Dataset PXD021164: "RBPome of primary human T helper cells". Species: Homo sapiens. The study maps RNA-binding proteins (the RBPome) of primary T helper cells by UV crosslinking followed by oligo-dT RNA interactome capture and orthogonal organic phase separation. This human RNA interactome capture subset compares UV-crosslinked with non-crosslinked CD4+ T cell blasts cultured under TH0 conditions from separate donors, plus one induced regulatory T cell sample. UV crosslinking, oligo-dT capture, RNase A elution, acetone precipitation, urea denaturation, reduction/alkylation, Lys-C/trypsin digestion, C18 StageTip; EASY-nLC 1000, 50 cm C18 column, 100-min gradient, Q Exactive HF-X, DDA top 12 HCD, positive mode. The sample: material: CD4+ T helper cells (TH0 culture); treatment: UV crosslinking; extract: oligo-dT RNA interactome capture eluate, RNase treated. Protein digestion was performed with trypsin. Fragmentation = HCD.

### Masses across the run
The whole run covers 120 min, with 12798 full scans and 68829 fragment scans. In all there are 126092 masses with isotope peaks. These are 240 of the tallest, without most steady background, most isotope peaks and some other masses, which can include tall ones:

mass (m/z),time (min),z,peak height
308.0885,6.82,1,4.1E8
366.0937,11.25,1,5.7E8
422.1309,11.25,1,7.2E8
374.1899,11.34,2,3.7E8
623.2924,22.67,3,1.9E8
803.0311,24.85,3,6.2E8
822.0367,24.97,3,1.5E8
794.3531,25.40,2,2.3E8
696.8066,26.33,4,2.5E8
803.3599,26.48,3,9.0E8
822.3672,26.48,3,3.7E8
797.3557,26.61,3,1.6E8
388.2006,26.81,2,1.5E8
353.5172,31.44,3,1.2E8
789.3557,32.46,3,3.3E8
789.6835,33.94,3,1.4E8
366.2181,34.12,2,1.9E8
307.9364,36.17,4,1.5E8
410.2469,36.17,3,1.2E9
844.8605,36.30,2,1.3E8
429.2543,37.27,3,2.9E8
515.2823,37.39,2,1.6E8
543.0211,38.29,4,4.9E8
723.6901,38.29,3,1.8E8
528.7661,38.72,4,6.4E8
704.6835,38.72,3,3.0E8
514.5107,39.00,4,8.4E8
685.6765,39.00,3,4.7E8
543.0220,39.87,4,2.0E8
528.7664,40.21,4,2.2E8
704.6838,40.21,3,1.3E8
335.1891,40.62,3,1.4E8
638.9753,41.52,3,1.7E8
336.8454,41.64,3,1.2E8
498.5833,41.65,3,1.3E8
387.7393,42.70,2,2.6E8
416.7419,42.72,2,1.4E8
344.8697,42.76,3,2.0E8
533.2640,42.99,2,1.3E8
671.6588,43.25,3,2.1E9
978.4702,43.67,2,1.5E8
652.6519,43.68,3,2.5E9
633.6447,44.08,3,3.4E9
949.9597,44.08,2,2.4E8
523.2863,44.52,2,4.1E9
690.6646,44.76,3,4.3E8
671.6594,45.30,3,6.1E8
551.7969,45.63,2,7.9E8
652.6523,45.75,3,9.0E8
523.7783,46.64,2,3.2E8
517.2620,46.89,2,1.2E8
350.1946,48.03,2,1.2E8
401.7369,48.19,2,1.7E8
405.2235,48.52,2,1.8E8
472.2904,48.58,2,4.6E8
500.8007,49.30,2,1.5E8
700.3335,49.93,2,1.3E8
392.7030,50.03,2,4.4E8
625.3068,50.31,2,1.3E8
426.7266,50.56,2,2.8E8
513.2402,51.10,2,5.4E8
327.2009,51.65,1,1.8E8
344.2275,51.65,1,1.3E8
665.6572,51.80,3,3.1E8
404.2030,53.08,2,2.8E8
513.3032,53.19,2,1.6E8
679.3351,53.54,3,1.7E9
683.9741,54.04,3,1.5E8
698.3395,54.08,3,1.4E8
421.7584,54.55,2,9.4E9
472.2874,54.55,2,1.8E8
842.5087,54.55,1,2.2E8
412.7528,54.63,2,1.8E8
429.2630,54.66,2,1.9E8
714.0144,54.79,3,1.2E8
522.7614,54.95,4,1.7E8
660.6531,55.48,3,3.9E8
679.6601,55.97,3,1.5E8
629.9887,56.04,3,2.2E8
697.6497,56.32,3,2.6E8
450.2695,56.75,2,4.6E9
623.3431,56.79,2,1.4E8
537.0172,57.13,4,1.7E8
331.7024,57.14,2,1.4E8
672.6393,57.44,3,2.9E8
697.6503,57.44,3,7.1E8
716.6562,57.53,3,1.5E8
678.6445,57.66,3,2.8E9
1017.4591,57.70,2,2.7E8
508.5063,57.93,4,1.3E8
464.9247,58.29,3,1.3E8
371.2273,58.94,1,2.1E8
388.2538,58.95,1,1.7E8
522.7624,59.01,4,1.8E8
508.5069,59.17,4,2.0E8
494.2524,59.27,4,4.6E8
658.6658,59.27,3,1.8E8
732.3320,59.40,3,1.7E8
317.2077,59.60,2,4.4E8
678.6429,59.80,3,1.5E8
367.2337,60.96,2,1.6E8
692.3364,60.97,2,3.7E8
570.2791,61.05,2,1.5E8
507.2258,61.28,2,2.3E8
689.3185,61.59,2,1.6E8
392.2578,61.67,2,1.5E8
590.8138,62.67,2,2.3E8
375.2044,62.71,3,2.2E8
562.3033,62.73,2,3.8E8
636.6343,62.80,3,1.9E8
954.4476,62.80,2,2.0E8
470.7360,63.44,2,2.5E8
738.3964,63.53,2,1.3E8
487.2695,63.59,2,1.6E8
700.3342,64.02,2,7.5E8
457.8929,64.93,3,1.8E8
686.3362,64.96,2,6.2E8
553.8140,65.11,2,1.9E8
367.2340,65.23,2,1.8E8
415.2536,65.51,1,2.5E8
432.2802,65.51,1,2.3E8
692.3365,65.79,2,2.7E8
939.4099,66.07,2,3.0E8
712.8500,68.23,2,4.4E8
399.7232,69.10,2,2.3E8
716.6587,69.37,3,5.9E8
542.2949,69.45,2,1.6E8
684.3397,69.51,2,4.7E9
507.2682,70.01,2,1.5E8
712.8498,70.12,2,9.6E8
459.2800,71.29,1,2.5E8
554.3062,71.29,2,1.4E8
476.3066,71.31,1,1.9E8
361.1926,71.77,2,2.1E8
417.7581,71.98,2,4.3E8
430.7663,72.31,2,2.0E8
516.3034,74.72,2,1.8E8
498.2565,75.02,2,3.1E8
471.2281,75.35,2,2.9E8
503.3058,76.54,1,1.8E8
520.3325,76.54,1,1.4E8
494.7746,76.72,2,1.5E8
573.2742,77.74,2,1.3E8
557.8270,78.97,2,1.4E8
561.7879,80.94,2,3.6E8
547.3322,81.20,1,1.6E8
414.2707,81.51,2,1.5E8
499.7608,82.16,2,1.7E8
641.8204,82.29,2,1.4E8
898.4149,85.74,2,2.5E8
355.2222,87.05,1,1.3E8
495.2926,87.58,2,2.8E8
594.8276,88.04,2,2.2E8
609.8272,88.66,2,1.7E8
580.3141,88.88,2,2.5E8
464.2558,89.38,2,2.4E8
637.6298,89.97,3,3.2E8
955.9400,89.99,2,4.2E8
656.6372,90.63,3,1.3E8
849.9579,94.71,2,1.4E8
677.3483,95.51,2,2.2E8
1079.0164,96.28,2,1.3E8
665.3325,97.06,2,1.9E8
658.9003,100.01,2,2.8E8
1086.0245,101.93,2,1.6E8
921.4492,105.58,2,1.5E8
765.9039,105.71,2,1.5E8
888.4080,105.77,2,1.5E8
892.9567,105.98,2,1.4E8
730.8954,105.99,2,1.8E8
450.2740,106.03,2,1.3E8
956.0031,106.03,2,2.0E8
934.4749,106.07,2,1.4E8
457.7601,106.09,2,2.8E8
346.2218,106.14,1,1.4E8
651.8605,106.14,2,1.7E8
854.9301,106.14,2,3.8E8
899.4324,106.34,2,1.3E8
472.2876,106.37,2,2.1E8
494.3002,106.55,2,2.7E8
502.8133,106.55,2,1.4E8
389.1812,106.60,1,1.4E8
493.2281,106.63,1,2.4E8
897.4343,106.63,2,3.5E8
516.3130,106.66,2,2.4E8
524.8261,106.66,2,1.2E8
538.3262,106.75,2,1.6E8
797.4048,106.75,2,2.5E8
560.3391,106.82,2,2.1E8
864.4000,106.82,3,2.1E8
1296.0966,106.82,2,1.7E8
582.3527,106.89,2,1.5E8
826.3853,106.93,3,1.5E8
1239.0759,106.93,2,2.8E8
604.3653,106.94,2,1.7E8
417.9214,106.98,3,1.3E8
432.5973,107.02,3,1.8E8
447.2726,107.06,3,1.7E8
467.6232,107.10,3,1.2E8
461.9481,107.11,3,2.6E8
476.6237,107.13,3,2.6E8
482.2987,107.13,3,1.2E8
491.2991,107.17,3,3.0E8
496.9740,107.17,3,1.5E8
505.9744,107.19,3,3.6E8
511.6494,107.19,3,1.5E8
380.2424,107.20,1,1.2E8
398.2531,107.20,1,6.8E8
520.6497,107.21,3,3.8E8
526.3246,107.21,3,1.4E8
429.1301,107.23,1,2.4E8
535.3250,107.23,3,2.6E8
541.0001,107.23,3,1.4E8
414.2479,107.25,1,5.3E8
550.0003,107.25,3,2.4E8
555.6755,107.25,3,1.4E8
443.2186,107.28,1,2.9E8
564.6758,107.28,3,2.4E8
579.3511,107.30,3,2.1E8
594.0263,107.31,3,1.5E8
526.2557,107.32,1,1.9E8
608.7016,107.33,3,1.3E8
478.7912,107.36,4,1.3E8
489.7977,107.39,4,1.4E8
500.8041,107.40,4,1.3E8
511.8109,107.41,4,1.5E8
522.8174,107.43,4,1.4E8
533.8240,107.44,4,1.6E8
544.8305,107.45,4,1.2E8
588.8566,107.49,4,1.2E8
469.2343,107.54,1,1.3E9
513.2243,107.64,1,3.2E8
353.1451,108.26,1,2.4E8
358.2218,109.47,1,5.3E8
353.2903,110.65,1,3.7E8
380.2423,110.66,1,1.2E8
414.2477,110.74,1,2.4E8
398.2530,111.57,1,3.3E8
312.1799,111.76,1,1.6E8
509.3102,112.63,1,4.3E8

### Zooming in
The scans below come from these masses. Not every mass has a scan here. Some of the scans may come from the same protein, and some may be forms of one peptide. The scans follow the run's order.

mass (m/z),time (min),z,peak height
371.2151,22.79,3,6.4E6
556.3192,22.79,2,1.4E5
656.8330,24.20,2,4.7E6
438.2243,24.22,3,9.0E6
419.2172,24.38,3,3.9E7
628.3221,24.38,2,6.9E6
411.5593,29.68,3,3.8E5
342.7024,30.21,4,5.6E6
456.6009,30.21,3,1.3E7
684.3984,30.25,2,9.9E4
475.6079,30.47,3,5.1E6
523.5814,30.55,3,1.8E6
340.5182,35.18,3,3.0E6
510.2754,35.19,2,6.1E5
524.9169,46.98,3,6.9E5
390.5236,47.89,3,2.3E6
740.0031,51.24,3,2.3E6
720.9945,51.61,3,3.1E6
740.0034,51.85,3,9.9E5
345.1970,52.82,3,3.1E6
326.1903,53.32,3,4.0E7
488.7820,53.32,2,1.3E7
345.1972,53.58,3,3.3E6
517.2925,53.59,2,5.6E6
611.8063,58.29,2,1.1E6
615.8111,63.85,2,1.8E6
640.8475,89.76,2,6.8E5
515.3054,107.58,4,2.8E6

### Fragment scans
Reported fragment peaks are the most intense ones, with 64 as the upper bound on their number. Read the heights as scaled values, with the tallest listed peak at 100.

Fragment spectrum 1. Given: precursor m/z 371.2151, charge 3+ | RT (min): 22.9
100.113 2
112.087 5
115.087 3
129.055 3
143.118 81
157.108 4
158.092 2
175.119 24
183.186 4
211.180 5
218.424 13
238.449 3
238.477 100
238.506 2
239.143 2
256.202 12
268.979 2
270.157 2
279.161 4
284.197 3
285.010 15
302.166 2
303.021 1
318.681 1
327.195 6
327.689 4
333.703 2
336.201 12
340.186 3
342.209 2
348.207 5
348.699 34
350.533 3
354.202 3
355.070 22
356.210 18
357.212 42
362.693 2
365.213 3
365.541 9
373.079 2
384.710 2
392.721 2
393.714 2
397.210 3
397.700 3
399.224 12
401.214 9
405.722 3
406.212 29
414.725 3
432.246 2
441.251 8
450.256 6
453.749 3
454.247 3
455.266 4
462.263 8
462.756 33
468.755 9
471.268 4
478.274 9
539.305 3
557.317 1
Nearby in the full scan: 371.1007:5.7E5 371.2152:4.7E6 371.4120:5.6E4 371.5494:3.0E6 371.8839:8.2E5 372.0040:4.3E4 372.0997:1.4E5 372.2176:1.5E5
Possible identities: {"(+57.02)-IIDRRPER": 0.90}
Fragment ions: 112.087: imm. R-NH3, 143.118: a1, 157.108: y1-H2O, 158.092: y1-NH3, 175.119: y1, 238.477: y5+++, 256.202: a2, 270.157: y4-H2O++, 279.161: y4++, 284.197: b2, 348.207: y5-H2O++, 348.699: y5-NH3++, 357.212: y5++, 365.213: prec-H2O+++, 365.541: prec-NH3+++, 399.224: b3, 401.214: y3, 405.722: y6-H2O++, 406.212: y6-NH3++, 414.725: y6++, 462.263: y7-H2O++, 462.756: y7-NH3++, 471.268: y7++, 539.305: y4-H2O, 557.317: y4

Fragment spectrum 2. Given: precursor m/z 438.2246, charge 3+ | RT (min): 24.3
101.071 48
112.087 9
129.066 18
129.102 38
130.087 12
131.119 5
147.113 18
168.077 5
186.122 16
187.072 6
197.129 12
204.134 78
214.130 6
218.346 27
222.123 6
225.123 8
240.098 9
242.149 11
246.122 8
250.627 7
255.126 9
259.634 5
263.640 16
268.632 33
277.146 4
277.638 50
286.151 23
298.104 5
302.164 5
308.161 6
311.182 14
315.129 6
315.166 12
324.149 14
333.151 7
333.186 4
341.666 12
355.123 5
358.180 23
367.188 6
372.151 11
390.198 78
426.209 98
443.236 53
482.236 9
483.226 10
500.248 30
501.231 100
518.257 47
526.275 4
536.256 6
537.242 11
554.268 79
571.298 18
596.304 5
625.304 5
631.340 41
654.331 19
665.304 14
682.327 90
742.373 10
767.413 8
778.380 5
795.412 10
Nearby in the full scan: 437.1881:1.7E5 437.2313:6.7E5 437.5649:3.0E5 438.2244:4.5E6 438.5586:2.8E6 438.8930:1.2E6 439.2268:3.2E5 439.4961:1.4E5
Possible identities: {"(+57.02)-RPDQQLQGEGK": 0.85, "none of these": 0.15}
Fragment ions: 101.071: imm. Q, 112.087: imm. R-NH3, 129.102: y1-H2O, 130.087: y1-NH3, 147.113: y1, 186.122: y2-H2O, 187.072: internal GE, 204.134: y2, 214.130: b1, 242.149: internal QL, 250.627: y5-H2O++, 259.634: y5++, 268.632: b4-H2O++, 277.638: b4++, 311.182: b2, 315.129: internal QGE, 315.166: y3-H2O, 333.151: b5-NH3++, 341.666: b5++, 372.151: internal DQQ, 390.198: y4, 426.209: b3, 482.236: b8-NH3++, 500.248: y5-H2O, 501.231: y5-NH3, 518.257: y5, 526.275: a4, 536.256: b4-H2O, 537.242: b4-NH3, 554.268: b4, 631.340: y6, 654.331: a5, 665.304: b5-NH3, 682.327: b5, 742.373: y7-NH3, 767.413: a6, 778.380: b6-NH3, 795.412: b6

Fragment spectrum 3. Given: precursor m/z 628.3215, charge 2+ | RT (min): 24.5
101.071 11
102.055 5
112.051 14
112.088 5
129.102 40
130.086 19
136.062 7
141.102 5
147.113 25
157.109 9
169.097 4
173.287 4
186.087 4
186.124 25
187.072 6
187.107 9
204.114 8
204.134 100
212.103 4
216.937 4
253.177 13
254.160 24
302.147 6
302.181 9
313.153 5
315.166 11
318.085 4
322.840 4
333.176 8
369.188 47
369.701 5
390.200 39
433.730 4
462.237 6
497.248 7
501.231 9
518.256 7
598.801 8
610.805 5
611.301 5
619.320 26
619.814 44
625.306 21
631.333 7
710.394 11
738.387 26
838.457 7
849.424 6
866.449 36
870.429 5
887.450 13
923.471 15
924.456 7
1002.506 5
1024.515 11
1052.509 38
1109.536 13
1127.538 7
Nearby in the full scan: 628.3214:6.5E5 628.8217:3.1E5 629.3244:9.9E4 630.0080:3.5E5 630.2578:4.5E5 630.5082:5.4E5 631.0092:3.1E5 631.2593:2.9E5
Relative to scan 2, this peptide measures about 57.02 Da lighter. Recurring here: that scan's y1, y2, y4, y5 and y6. Moved by the same mass, divided by the ion's charge: scan 2's b2 to 254.160, b3 to 369.188, b4 to 497.248, b5 to 625.306, b5++ to 313.153.
Possible identities: {"RPDQQLQGEGK": 0.99}
Fragment ions: 101.071: imm. Q, 102.055: imm. E, 112.088: imm. R-NH3, 129.102: y1-H2O, 130.086: y1-NH3, 147.113: y1, 186.087: internal QG, 186.124: y2-H2O, 187.072: internal GE, 187.107: y2-NH3, 204.134: y2, 254.160: b2, 313.153: b5++, 315.166: y3-H2O, 333.176: y3, 369.188: b3, 369.701: b6++, 390.200: y4, 433.730: b7++, 462.237: b8++, 497.248: b4, 501.231: y5-NH3, 518.256: y5, 619.320: prec-H2O++, 619.814: prec-NH3++, 625.306: b5, 631.333: y6, 710.394: a6, 738.387: b6, 838.457: a7, 849.424: b7-NH3, 866.449: b7, 870.429: y8-NH3, 887.450: y8, 923.471: b8, 1024.515: a9, 1052.509: b9, 1109.536: b10

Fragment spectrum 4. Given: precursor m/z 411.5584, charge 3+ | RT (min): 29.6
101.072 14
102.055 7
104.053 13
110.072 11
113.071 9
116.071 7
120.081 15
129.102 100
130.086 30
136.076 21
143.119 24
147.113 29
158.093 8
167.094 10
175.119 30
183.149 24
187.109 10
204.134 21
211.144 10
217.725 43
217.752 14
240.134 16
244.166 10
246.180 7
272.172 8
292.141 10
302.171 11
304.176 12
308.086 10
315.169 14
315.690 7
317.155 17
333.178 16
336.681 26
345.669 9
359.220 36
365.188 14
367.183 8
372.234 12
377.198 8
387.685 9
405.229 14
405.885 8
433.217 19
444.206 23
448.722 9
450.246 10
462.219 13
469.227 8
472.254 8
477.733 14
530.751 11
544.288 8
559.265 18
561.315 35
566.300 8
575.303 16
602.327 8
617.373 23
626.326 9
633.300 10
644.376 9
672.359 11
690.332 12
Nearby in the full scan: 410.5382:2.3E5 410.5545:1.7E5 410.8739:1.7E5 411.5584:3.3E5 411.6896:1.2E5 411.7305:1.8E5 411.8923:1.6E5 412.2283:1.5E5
Possible identities: {"RFEKPLEE(+57.02)K": 0.75, "none of these": 0.25}
Fragment ions: 102.055: imm. E, 120.081: imm. F, 129.102: y1-H2O, 130.086: y1-NH3, 147.113: y1, 167.094: y2++, 304.176: b2, 315.169: y2-H2O, 333.178: y2, 336.681: y5++, 405.229: a3, 405.885: prec-NH3+++, 433.217: b3, 444.206: y3-H2O, 462.219: y3, 544.288: b4-NH3, 561.315: b4, 575.303: y4, 672.359: y5

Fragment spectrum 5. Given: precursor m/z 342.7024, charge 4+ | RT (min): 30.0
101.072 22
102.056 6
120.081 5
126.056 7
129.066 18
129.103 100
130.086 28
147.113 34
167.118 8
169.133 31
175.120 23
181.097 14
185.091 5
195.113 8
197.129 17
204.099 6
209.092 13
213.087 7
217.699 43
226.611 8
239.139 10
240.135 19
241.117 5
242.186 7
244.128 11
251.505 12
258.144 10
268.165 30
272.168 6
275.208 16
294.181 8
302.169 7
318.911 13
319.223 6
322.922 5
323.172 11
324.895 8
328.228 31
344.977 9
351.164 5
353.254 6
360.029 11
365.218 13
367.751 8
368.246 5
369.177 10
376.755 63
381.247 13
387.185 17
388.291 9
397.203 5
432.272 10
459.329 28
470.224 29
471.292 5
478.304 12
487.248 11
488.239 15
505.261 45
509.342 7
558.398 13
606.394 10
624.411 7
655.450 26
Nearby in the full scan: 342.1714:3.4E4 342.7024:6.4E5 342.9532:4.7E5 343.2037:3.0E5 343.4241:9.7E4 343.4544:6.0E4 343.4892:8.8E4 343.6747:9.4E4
Possible identities: {"KEETQPPVALKK": 0.99}
Fragment ions: 101.072: imm. Q, 102.056: imm. E, 129.103: y1-H2O, 130.086: y1-NH3, 147.113: y1, 185.091: b3-H2O++, 240.135: b2-H2O, 241.117: b2-NH3, 251.505: y7+++, 258.144: b2, 268.165: internal PVA, 275.208: y2, 294.181: internal PPV, 323.172: internal QPP, 328.228: y6++, 365.218: internal PPVA, 369.177: b3-H2O, 376.755: y7++, 381.247: internal PVAL, 387.185: b3, 388.291: y3, 432.272: y8-NH3++, 459.329: y4, 470.224: b4-H2O, 478.304: internal PPVAL, 488.239: b4, 509.342: internal PVALK, 558.398: y5, 606.394: internal PPVALK, 655.450: y6

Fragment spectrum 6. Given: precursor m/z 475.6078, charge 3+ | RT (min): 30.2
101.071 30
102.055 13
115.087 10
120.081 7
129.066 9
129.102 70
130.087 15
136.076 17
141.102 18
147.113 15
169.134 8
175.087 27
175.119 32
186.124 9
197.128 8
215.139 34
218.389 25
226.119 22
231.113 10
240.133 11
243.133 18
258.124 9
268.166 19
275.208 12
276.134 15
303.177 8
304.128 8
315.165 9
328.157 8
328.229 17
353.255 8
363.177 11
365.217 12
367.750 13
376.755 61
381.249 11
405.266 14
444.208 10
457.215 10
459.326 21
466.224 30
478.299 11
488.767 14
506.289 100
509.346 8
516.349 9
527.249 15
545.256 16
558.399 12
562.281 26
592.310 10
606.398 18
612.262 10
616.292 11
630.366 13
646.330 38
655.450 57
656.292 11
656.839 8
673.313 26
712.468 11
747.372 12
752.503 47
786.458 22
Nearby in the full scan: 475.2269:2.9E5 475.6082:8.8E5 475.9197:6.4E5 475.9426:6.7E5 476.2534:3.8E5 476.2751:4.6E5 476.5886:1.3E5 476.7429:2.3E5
Relative to scan 5, the neutral mass is about 57.02 Da heavier. The peaks in common include that scan's y1, y2, y4, y5, y6, y6++ and y7++. Shifted by that mass: that scan's b2 to 315.165, b3 to 444.208, b4 to 545.256.
Possible identities: {"(+57.02)-KEETQPPVALKK": 0.55, "KE(+57.02)ETQPPVALKK": 0.10, "K(+57.02)EETQPPVALKK": 0.05, "none of these": 0.30}
Fragment ions, assuming the first: 101.071: imm. Q, 102.055: imm. E, 129.102: y1-H2O, 130.087: y1-NH3, 147.113: y1, 186.124: b1, 268.166: internal PVA, 275.208: y2, 315.165: b2, 328.157: b5-H2O++, 328.229: y6++, 365.217: internal PPVA, 376.755: y7++, 381.249: internal PVAL, 444.208: b3, 459.326: y4, 478.299: internal PPVAL, 509.346: internal PVALK, 527.249: b4-H2O, 545.256: b4, 558.399: y5, 606.398: internal PPVALK, 655.450: y6, 656.292: b5-NH3, 673.313: b5, 752.503: y7

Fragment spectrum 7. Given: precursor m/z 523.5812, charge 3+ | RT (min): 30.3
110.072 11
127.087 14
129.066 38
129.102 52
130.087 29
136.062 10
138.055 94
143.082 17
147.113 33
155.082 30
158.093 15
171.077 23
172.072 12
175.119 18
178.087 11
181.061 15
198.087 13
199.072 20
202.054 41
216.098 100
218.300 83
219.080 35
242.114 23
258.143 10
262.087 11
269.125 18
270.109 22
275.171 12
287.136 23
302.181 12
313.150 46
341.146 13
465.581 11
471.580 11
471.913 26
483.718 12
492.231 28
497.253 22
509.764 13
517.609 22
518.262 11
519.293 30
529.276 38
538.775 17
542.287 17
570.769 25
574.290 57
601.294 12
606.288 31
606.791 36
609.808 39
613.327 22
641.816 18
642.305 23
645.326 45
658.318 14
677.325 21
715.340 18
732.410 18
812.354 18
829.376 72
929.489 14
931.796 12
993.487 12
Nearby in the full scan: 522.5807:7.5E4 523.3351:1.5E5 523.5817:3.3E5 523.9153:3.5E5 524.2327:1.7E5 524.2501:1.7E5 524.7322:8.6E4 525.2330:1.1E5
Possible identities: {"TNAAAM(+15.99)NM(+15.99)GRPFQK": 0.99}
Fragment ions: 129.102: y1-H2O, 130.087: y1-NH3, 147.113: y1, 198.087: b2-H2O, 199.072: b2-NH3, 216.098: b2, 258.143: y2-NH3, 269.125: b3-H2O, 270.109: b3-NH3, 275.171: y2, 287.136: b3, 341.146: b4-NH3, 497.253: y8++, 519.293: y4, 570.769: y9++, 574.290: y10-CH4SO++, 606.288: y10++, 606.791: y10++ iso1, 645.326: y12-CH4SO++, 677.325: y12++, 732.410: y6, 993.487: y8

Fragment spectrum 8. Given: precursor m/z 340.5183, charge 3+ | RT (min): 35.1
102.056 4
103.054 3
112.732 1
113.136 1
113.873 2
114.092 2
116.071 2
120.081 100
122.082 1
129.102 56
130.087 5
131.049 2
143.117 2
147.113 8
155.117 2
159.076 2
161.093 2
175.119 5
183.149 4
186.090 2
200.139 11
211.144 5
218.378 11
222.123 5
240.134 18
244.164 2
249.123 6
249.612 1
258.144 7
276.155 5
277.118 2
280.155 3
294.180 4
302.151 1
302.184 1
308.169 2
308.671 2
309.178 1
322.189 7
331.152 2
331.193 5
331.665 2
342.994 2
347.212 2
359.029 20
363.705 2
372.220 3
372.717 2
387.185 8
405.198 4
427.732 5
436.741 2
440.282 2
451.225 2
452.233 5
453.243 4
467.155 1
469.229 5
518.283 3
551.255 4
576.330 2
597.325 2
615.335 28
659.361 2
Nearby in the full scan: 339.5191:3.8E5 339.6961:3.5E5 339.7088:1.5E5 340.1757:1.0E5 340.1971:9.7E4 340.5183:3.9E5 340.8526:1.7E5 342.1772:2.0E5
Possible identities: {"FEKPLEEK": 0.99}
Fragment ions: 102.056: imm. E, 120.081: imm. F, 129.102: y1-H2O, 130.087: y1-NH3, 147.113: y1, 183.149: internal PL-CO, 211.144: internal PL, 249.123: a2, 258.144: y2-H2O, 276.155: y2, 277.118: b2, 308.169: y5++, 363.705: y6-NH3++, 372.220: y6++, 387.185: y3-H2O, 405.198: y3, 427.732: y7-H2O++, 436.741: y7++, 469.229: internal PLEE, 518.283: y4, 597.325: y5-H2O, 615.335: y5

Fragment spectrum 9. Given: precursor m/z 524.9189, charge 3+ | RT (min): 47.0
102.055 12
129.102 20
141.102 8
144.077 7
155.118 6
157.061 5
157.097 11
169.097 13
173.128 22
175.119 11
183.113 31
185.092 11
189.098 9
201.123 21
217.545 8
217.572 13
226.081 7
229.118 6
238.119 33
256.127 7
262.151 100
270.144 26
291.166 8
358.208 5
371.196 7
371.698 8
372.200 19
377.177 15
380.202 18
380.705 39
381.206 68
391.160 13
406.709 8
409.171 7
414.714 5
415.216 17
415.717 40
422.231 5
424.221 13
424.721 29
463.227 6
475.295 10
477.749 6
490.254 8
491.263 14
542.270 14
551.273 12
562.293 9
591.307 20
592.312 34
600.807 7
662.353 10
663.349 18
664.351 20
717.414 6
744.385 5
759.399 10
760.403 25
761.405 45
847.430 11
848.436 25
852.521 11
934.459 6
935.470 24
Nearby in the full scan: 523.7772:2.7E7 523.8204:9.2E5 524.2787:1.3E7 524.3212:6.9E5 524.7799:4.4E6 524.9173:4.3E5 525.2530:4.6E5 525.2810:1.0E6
Possible identities: no reliable match

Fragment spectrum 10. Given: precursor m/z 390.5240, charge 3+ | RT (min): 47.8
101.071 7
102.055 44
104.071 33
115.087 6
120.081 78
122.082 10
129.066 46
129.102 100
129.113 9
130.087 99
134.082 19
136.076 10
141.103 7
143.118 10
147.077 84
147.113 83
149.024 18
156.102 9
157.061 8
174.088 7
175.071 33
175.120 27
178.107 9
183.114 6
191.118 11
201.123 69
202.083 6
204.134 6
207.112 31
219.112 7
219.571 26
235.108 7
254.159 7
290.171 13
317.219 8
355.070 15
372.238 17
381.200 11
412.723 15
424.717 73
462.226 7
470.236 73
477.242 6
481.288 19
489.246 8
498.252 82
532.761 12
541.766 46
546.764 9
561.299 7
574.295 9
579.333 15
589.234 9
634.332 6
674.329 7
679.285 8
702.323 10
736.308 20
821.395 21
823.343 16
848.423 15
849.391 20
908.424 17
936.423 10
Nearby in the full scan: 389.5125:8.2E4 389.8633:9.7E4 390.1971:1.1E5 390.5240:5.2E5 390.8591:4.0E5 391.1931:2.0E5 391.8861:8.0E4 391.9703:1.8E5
Possible identities: {"SSFSH(+57.02)YSGLK": 0.70, "none of these": 0.30}
Fragment ions: 120.081: imm. F, 129.102: y1-H2O, 130.087: y1-NH3, 136.076: imm. Y, 147.077: a2, 147.113: y1, 157.061: b2-H2O, 175.071: b2, 207.112: internal SF-CO, 235.108: internal SF, 317.219: y3, 381.200: y6++, 424.717: y7++, 489.246: y8-H2O++, 498.252: y8++, 532.761: y9-H2O++, 541.766: y9++, 848.423: y7

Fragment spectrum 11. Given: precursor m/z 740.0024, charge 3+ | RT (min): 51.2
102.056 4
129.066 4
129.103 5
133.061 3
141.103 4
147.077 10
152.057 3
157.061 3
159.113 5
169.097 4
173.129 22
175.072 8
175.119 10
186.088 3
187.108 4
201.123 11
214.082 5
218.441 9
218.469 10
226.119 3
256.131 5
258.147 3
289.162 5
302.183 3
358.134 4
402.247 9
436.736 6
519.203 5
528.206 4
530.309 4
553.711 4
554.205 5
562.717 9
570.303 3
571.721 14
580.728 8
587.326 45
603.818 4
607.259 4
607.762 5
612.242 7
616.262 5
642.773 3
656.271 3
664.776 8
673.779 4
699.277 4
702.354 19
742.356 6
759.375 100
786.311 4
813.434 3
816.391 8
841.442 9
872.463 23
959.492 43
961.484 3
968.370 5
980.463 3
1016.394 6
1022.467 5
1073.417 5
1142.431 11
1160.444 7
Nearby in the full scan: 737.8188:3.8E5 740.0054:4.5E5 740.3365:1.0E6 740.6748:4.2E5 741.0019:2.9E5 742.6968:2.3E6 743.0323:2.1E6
Possible identities: {"SSGGSEH(+57.02)STEGSVSLGDGQLNR": 0.55, "SSGGSE(+57.02)HSTEGSVSLGDGQLNR": 0.20, "none of these": 0.25}
Fragment ions, assuming the first: 102.056: imm. E, 147.077: a2, 157.061: b2-H2O, 159.113: internal SV-CO, 169.097: internal SV-H2O, 173.129: internal SL-CO, 175.072: b2, 175.119: y1, 186.088: internal GQ, 187.108: internal SV, 201.123: internal SL, 214.082: b3-H2O, 258.147: internal SLG, 289.162: y2, 358.134: b5-H2O, 402.247: y3, 436.736: y8++, 528.206: b11-H2O++, 530.309: y4, 570.303: y5-NH3, 571.721: b12-H2O++, 580.728: b12++, 587.326: y5, 664.776: b14-H2O++, 673.779: b14++, 699.277: b7, 702.354: y6, 742.356: y7-NH3, 759.375: y7, 786.311: b8, 872.463: y8, 959.492: y9, 1016.394: b10, 1022.467: y20++, 1073.417: b11, 1142.431: b12-H2O, 1160.444: b12

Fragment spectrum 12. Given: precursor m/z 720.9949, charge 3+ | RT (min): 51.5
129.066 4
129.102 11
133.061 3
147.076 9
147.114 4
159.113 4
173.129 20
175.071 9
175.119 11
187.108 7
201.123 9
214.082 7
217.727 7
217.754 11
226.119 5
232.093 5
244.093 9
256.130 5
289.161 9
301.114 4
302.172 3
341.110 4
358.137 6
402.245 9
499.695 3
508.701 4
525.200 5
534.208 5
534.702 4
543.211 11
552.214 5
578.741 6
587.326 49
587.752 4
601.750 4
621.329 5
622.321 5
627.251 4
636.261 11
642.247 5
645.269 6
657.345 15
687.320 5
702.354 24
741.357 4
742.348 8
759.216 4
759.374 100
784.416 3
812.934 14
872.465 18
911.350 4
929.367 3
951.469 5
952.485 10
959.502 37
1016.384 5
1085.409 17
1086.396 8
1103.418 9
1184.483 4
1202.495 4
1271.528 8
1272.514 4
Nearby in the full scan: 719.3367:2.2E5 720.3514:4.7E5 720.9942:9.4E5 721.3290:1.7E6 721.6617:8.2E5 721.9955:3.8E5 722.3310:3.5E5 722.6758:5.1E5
Possible identities: {"SSGGSEHSTEGSVSLGDGQLNR": 0.99}
Fragment ions: 147.076: a2, 159.113: internal SV-CO, 173.129: internal SL-CO, 175.071: b2, 175.119: y1, 187.108: internal SV, 201.123: internal SL, 214.082: b3-H2O, 232.093: b3, 289.161: y2, 301.114: internal DGQ, 358.137: b5-H2O, 402.245: y3, 499.695: b11-H2O++, 508.701: b11++, 543.211: b12-H2O++, 552.214: b12++, 587.326: y5, 601.750: b13++, 636.261: b14-H2O++, 642.247: b7, 645.269: b14++, 702.354: y6, 741.357: y7-H2O, 742.348: y7-NH3, 759.374: y7, 872.465: y8, 959.502: y9, 1016.384: b11, 1085.409: b12-H2O, 1103.418: b12, 1184.483: b13-H2O, 1202.495: b13, 1271.528: b14-H2O

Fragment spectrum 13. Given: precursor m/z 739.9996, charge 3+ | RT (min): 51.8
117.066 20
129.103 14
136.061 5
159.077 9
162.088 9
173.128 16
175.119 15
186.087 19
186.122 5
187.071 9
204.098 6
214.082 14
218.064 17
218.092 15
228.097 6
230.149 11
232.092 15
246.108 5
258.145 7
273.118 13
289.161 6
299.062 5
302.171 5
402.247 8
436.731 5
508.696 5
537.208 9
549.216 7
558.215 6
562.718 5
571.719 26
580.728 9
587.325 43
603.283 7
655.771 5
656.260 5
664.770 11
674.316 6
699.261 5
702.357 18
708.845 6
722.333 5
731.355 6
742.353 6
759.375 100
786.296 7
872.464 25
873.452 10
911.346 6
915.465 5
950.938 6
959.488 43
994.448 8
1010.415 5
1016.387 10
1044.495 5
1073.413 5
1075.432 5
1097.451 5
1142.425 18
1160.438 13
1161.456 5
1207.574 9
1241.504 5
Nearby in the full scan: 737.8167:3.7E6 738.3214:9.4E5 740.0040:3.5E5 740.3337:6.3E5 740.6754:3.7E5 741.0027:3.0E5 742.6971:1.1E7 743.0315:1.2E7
Possible identities: {"SSGGSEH(+57.02)STEGSVSLGDGQLNR": 0.20, "(+57.02)-SSGGSEHSTEGSVSLGDGQLNR": 0.10, "SSGGSE(+57.02)HSTEGSVSLGDGQLNR": 0.05, "none of these": 0.65}
Fragment ions, assuming the first: 159.077: internal EG-CO, 175.119: y1, 186.087: internal GQ, 187.071: internal EG, 204.098: a3, 214.082: b3-H2O, 232.092: b3, 258.145: internal SLG, 289.161: y2, 402.247: y3, 436.731: y8++, 508.696: b10++, 537.208: b11++, 571.719: b12-H2O++, 580.728: b12++, 587.325: y5, 664.770: b14-H2O++, 699.261: b7, 702.357: y6, 742.353: y7-NH3, 759.375: y7, 786.296: b8, 872.464: y8, 959.488: y9, 1016.387: b10, 1073.413: b11, 1142.425: b12-H2O, 1160.438: b12, 1241.504: b13-H2O

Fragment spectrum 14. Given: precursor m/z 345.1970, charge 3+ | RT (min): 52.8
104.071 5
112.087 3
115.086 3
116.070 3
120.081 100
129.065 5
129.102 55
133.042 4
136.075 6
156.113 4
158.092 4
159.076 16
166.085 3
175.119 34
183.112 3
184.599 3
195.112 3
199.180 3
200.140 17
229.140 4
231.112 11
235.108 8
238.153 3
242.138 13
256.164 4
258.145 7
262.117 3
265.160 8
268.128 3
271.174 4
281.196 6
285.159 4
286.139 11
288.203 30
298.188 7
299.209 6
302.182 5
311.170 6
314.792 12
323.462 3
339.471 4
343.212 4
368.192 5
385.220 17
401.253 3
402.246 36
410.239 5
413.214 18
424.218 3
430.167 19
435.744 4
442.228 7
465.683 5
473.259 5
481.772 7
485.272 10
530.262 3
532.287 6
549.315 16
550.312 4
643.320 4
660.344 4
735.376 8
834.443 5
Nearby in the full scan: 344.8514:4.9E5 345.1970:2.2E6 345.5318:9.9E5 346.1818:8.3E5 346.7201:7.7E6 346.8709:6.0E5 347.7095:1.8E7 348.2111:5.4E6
Possible identities: {"AKVE(+57.02)FNIR": 0.90}
Fragment ions: 112.087: imm. R-NH3, 120.081: imm. F, 158.092: y1-NH3, 175.119: y1, 183.112: b2-NH3, 200.140: b2, 258.145: internal VE(+57.02)-CO, 262.117: internal FN, 268.128: internal VE(+57.02)-H2O, 271.174: y2-NH3, 281.196: b3-H2O, 286.139: internal VE(+57.02), 288.203: y2, 299.209: b3, 368.192: y5++, 385.220: y3-NH3, 402.246: y3, 473.259: y7-NH3++, 481.772: y7++, 485.272: b4, 532.287: y4-NH3, 549.315: y4, 735.376: y5, 834.443: y6

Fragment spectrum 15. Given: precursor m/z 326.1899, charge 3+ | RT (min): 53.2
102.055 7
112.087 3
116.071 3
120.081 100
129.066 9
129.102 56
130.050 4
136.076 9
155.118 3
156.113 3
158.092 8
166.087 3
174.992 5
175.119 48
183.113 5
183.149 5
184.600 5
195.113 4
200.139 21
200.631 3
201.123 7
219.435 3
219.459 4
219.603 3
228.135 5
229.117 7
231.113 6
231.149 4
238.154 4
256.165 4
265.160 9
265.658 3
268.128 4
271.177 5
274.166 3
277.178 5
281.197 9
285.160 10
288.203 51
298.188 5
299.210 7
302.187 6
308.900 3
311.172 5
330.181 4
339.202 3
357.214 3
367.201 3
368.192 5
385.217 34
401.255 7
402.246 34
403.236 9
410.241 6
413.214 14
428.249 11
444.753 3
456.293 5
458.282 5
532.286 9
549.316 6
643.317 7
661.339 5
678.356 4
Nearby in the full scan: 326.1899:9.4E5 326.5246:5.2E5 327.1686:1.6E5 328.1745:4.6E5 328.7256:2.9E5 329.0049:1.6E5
Compared with scan 14, the neutral mass is about 57.02 Da lighter. Recurring here: that scan's b2, b3, y1, y2, y3 and y4. Shifted by that mass: scan 14's b4 to 428.249, y5 to 678.356.
Possible identities: {"AKVEFNIR": 0.99}
Fragment ions: 102.055: imm. E, 112.087: imm. R-NH3, 120.081: imm. F, 158.092: y1-NH3, 175.119: y1, 183.113: b2-NH3, 200.139: b2, 201.123: internal VE-CO, 228.135: internal NI, 229.117: internal VE, 271.177: y2-NH3, 281.197: b3-H2O, 288.203: y2, 299.210: b3, 339.202: internal KVE-H2O, 357.214: internal KVE, 385.217: y3-NH3, 402.246: y3, 410.241: b4-H2O, 428.249: b4, 444.753: y7-NH3++, 532.286: y4-NH3, 549.316: y4, 678.356: y5

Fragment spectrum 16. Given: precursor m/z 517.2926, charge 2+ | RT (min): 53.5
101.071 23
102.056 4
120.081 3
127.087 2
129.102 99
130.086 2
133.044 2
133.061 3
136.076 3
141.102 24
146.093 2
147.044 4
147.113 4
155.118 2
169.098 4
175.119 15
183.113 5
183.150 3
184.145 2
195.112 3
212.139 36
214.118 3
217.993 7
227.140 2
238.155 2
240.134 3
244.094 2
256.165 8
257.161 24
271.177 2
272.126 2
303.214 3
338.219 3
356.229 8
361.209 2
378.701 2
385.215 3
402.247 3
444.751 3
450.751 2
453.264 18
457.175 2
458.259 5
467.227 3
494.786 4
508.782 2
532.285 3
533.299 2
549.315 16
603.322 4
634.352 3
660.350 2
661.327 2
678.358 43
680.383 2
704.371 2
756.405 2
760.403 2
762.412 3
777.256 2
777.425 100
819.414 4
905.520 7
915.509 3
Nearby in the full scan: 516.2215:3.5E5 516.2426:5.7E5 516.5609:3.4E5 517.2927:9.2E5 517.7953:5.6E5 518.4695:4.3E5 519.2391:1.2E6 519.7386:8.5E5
The same neutral mass as scan 14, at another charge. A modification may sit on another residue here, which would move the fragments between the two sites. Recurring here: that scan's y1, y3 and y4.
Possible identities: {"(+57.02)-AKVEFNIR": 0.85, "none of these": 0.15}
Fragment ions: 101.071: a1, 102.056: imm. E, 120.081: imm. F, 175.119: y1, 240.134: b2-NH3, 257.161: b2, 271.177: y2-NH3, 338.219: b3-H2O, 356.229: b3, 385.215: y3-NH3, 402.247: y3, 444.751: y7-NH3++, 453.264: y7++, 508.782: prec-NH3++, 532.285: y4-NH3, 549.315: y4, 660.350: y5-H2O, 661.327: y5-NH3, 678.358: y5, 760.403: y6-NH3, 777.425: y6, 905.520: y7

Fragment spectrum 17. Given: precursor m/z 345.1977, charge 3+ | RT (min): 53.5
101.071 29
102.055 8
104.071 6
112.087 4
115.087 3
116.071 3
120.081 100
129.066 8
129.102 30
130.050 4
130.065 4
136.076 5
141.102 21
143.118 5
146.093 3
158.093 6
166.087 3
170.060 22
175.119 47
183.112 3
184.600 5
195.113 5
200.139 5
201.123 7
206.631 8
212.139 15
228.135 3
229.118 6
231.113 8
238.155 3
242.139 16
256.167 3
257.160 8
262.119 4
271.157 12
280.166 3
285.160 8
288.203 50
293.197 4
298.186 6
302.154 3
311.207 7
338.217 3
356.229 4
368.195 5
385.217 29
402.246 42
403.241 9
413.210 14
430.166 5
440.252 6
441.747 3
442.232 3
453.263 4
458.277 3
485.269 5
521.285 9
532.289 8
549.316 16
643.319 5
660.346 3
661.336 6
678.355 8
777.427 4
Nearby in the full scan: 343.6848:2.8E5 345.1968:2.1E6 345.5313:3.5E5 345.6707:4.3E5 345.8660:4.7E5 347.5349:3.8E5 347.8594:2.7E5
Same neutral mass as scan 16, at another charge and at about the same time. The peaks in common include that scan's b2, b3, y1, y3, y4, y5, y6 and y7++.
Possible identities: {"(+57.02)-AKVEFNIR": 0.90}
Fragment ions: 101.071: a1, 102.055: imm. E, 112.087: imm. R-NH3, 120.081: b2-H2O++, 129.066: b1, 158.093: y1-NH3, 175.119: y1, 200.139: internal NI-CO, 201.123: internal VE-CO, 228.135: internal NI, 229.118: internal VE, 257.160: b2, 262.119: internal FN, 288.203: y2, 338.217: b3-H2O, 356.229: b3, 385.217: y3-NH3, 402.246: y3, 453.263: y7++, 485.269: b4, 532.289: y4-NH3, 549.316: y4, 660.346: y5-H2O, 661.336: y5-NH3, 678.355: y5, 777.427: y6

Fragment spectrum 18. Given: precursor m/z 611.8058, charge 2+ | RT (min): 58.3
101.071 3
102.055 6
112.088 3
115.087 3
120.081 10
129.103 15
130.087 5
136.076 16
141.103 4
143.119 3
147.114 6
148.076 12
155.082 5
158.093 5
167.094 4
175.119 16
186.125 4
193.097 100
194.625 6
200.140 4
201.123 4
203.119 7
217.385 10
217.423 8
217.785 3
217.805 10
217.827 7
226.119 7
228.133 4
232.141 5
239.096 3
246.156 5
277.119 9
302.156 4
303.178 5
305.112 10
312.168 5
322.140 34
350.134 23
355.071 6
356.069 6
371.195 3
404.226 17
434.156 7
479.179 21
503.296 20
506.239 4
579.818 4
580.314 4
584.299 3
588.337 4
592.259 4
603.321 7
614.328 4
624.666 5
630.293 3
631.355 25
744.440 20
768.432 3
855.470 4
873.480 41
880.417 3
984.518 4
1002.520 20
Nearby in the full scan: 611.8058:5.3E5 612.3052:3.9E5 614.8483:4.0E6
Possible identities: {"(+57.02)-YEELQVTAGR": 0.85, "none of these": 0.15}
Fragment ions: 101.071: imm. Q, 102.055: imm. E, 112.088: imm. R-NH3, 136.076: imm. Y, 158.093: y1-NH3, 175.119: y1, 193.097: a1, 200.140: internal QV-CO, 201.123: internal VT, 228.133: internal QV, 232.141: y2, 303.178: y3, 322.140: a2, 350.134: b2, 371.195: internal ELQ, 404.226: y4, 479.179: b3, 503.296: y5, 592.259: b4, 614.328: y6-NH3, 631.355: y6, 744.440: y7, 855.470: y8-H2O, 873.480: y8, 984.518: y9-H2O, 1002.520: y9

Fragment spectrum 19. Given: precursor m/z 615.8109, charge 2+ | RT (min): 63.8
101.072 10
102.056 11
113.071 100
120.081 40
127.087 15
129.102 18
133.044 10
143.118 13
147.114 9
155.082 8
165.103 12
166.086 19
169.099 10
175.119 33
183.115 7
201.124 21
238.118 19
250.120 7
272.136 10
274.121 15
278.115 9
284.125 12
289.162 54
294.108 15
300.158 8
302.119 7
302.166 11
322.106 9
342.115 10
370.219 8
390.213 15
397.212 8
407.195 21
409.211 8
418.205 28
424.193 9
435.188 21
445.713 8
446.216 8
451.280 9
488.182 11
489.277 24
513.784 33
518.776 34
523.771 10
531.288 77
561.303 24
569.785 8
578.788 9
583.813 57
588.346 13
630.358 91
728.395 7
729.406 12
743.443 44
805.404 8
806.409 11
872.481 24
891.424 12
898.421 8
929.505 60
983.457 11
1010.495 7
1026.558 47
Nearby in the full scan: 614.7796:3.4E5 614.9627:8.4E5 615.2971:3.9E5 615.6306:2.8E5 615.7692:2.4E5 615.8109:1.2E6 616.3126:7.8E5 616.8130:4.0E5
Possible identities: {"(+57.02)-M(+15.99)PGELVLENR": 0.90}
Fragment ions: 102.056: imm. E, 127.087: internal PG-CO, 155.082: internal PG, 175.119: y1, 238.118: b2-CH4SO, 272.136: y2-NH3, 274.121: a2, 284.125: internal PGE, 289.162: y2, 300.158: internal GEL, 302.119: b2, 418.205: y3, 488.182: b4, 513.784: y9++, 531.288: y4, 583.813: prec-CH4SO++, 630.358: y5, 743.443: y6, 872.481: y7, 929.505: y8, 1026.558: y9

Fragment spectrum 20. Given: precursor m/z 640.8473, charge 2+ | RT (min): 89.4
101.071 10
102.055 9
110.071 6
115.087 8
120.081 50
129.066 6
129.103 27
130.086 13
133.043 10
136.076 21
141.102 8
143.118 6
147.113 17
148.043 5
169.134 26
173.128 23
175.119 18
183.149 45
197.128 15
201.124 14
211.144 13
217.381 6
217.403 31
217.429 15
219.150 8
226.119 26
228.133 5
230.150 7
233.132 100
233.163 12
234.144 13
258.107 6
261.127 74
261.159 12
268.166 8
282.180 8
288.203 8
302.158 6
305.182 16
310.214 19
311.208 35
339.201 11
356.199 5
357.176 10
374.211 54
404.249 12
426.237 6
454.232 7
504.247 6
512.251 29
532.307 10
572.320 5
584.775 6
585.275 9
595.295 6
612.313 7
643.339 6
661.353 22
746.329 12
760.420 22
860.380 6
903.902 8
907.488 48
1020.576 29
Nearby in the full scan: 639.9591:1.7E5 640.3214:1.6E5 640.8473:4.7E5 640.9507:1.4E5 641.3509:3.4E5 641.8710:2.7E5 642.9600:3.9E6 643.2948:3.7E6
Possible identities: {"M(+15.99)LLFVEQVASK": 0.99}
Fragment ions: 101.071: imm. Q, 102.055: imm. E, 120.081: imm. F, 129.103: y1-H2O, 130.086: y1-NH3, 147.113: y1, 197.128: b2-CH4SO, 228.133: internal QV, 233.132: a2, 233.163: internal LF-CO, 234.144: y2, 258.107: internal EQ, 261.127: b2, 261.159: internal LF, 305.182: y3, 310.214: b3-CH4SO, 356.199: b3-H2O, 357.176: internal VEQ, 374.211: b3, 404.249: y4, 504.247: internal FVEQ, 532.307: y5, 643.339: y6-H2O, 661.353: y6, 760.420: y7, 907.488: y8, 1020.576: y9

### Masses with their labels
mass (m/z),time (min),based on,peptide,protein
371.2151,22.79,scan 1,(+57.02)-IIDRRPER,SERBP1
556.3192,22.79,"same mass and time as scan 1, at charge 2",(+57.02)-IIDRRPER,SERBP1
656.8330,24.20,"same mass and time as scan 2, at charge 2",(+57.02)-RPDQQLQGEGK,SERBP1
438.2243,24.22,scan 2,(+57.02)-RPDQQLQGEGK,SERBP1
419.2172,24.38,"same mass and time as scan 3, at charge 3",RPDQQLQGEGK,SERBP1
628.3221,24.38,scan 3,RPDQQLQGEGK,SERBP1
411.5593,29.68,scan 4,RFEKPLEE(+57.02)K (uncertain),"SERBP1, if the peptide is right"
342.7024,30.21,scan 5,KEETQPPVALKK,SERBP1
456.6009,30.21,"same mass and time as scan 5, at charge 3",KEETQPPVALKK,SERBP1
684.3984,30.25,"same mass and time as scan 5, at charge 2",KEETQPPVALKK,SERBP1
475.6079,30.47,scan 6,(+57.02)-KEETQPPVALKK (uncertain),"SERBP1, if the peptide is right"
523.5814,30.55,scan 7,TNAAAM(+15.99)NM(+15.99)GRPFQK,LARP4
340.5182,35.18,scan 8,FEKPLEEK,SERBP1
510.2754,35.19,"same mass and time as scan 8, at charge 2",FEKPLEEK,SERBP1
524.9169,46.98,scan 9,no label,-
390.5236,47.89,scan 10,SSFSH(+57.02)YSGLK (uncertain),"SERBP1, if the peptide is right"
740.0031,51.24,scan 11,SSGGSEH(+57.02)STEGSVSLGDGQLNR (uncertain),"LARP4, if the peptide is right"
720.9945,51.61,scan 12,SSGGSEHSTEGSVSLGDGQLNR,LARP4
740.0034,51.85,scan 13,SSGGSEH(+57.02)STEGSVSLGDGQLNR (only a guess),"LARP4, if the peptide is right"
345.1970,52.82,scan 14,AKVE(+57.02)FNIR,SERBP1
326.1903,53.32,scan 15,AKVEFNIR,SERBP1
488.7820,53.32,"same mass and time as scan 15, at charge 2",AKVEFNIR,SERBP1
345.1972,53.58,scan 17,(+57.02)-AKVEFNIR,SERBP1
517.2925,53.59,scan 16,(+57.02)-AKVEFNIR,SERBP1
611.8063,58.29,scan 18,(+57.02)-YEELQVTAGR,"KRT6A (or a close relative), a contaminant"
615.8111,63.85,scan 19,(+57.02)-M(+15.99)PGELVLENR,LARP4
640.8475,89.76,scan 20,M(+15.99)LLFVEQVASK,LARP4
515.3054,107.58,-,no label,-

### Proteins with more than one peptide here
- Scans 1, 2, 3, 5, 8, 14, 15, 16 and 17: 5 peptides of SERPINE1 mRNA-binding protein 1 (SERBP1, Q8NC51). These scans cover residues 92-103, 112-130, 138-145 and 302-309 of its 408 residues. Scans 4, 6 and 10 may belong here too.
- Scans 7, 12, 19 and 20: 4 peptides of La-related protein 4 (LARP4, Q71RC2). These scans cover residues 1-11, 359-372, 381-402 and 494-503 of its 724 residues. Scans 11 and 13 may belong here too.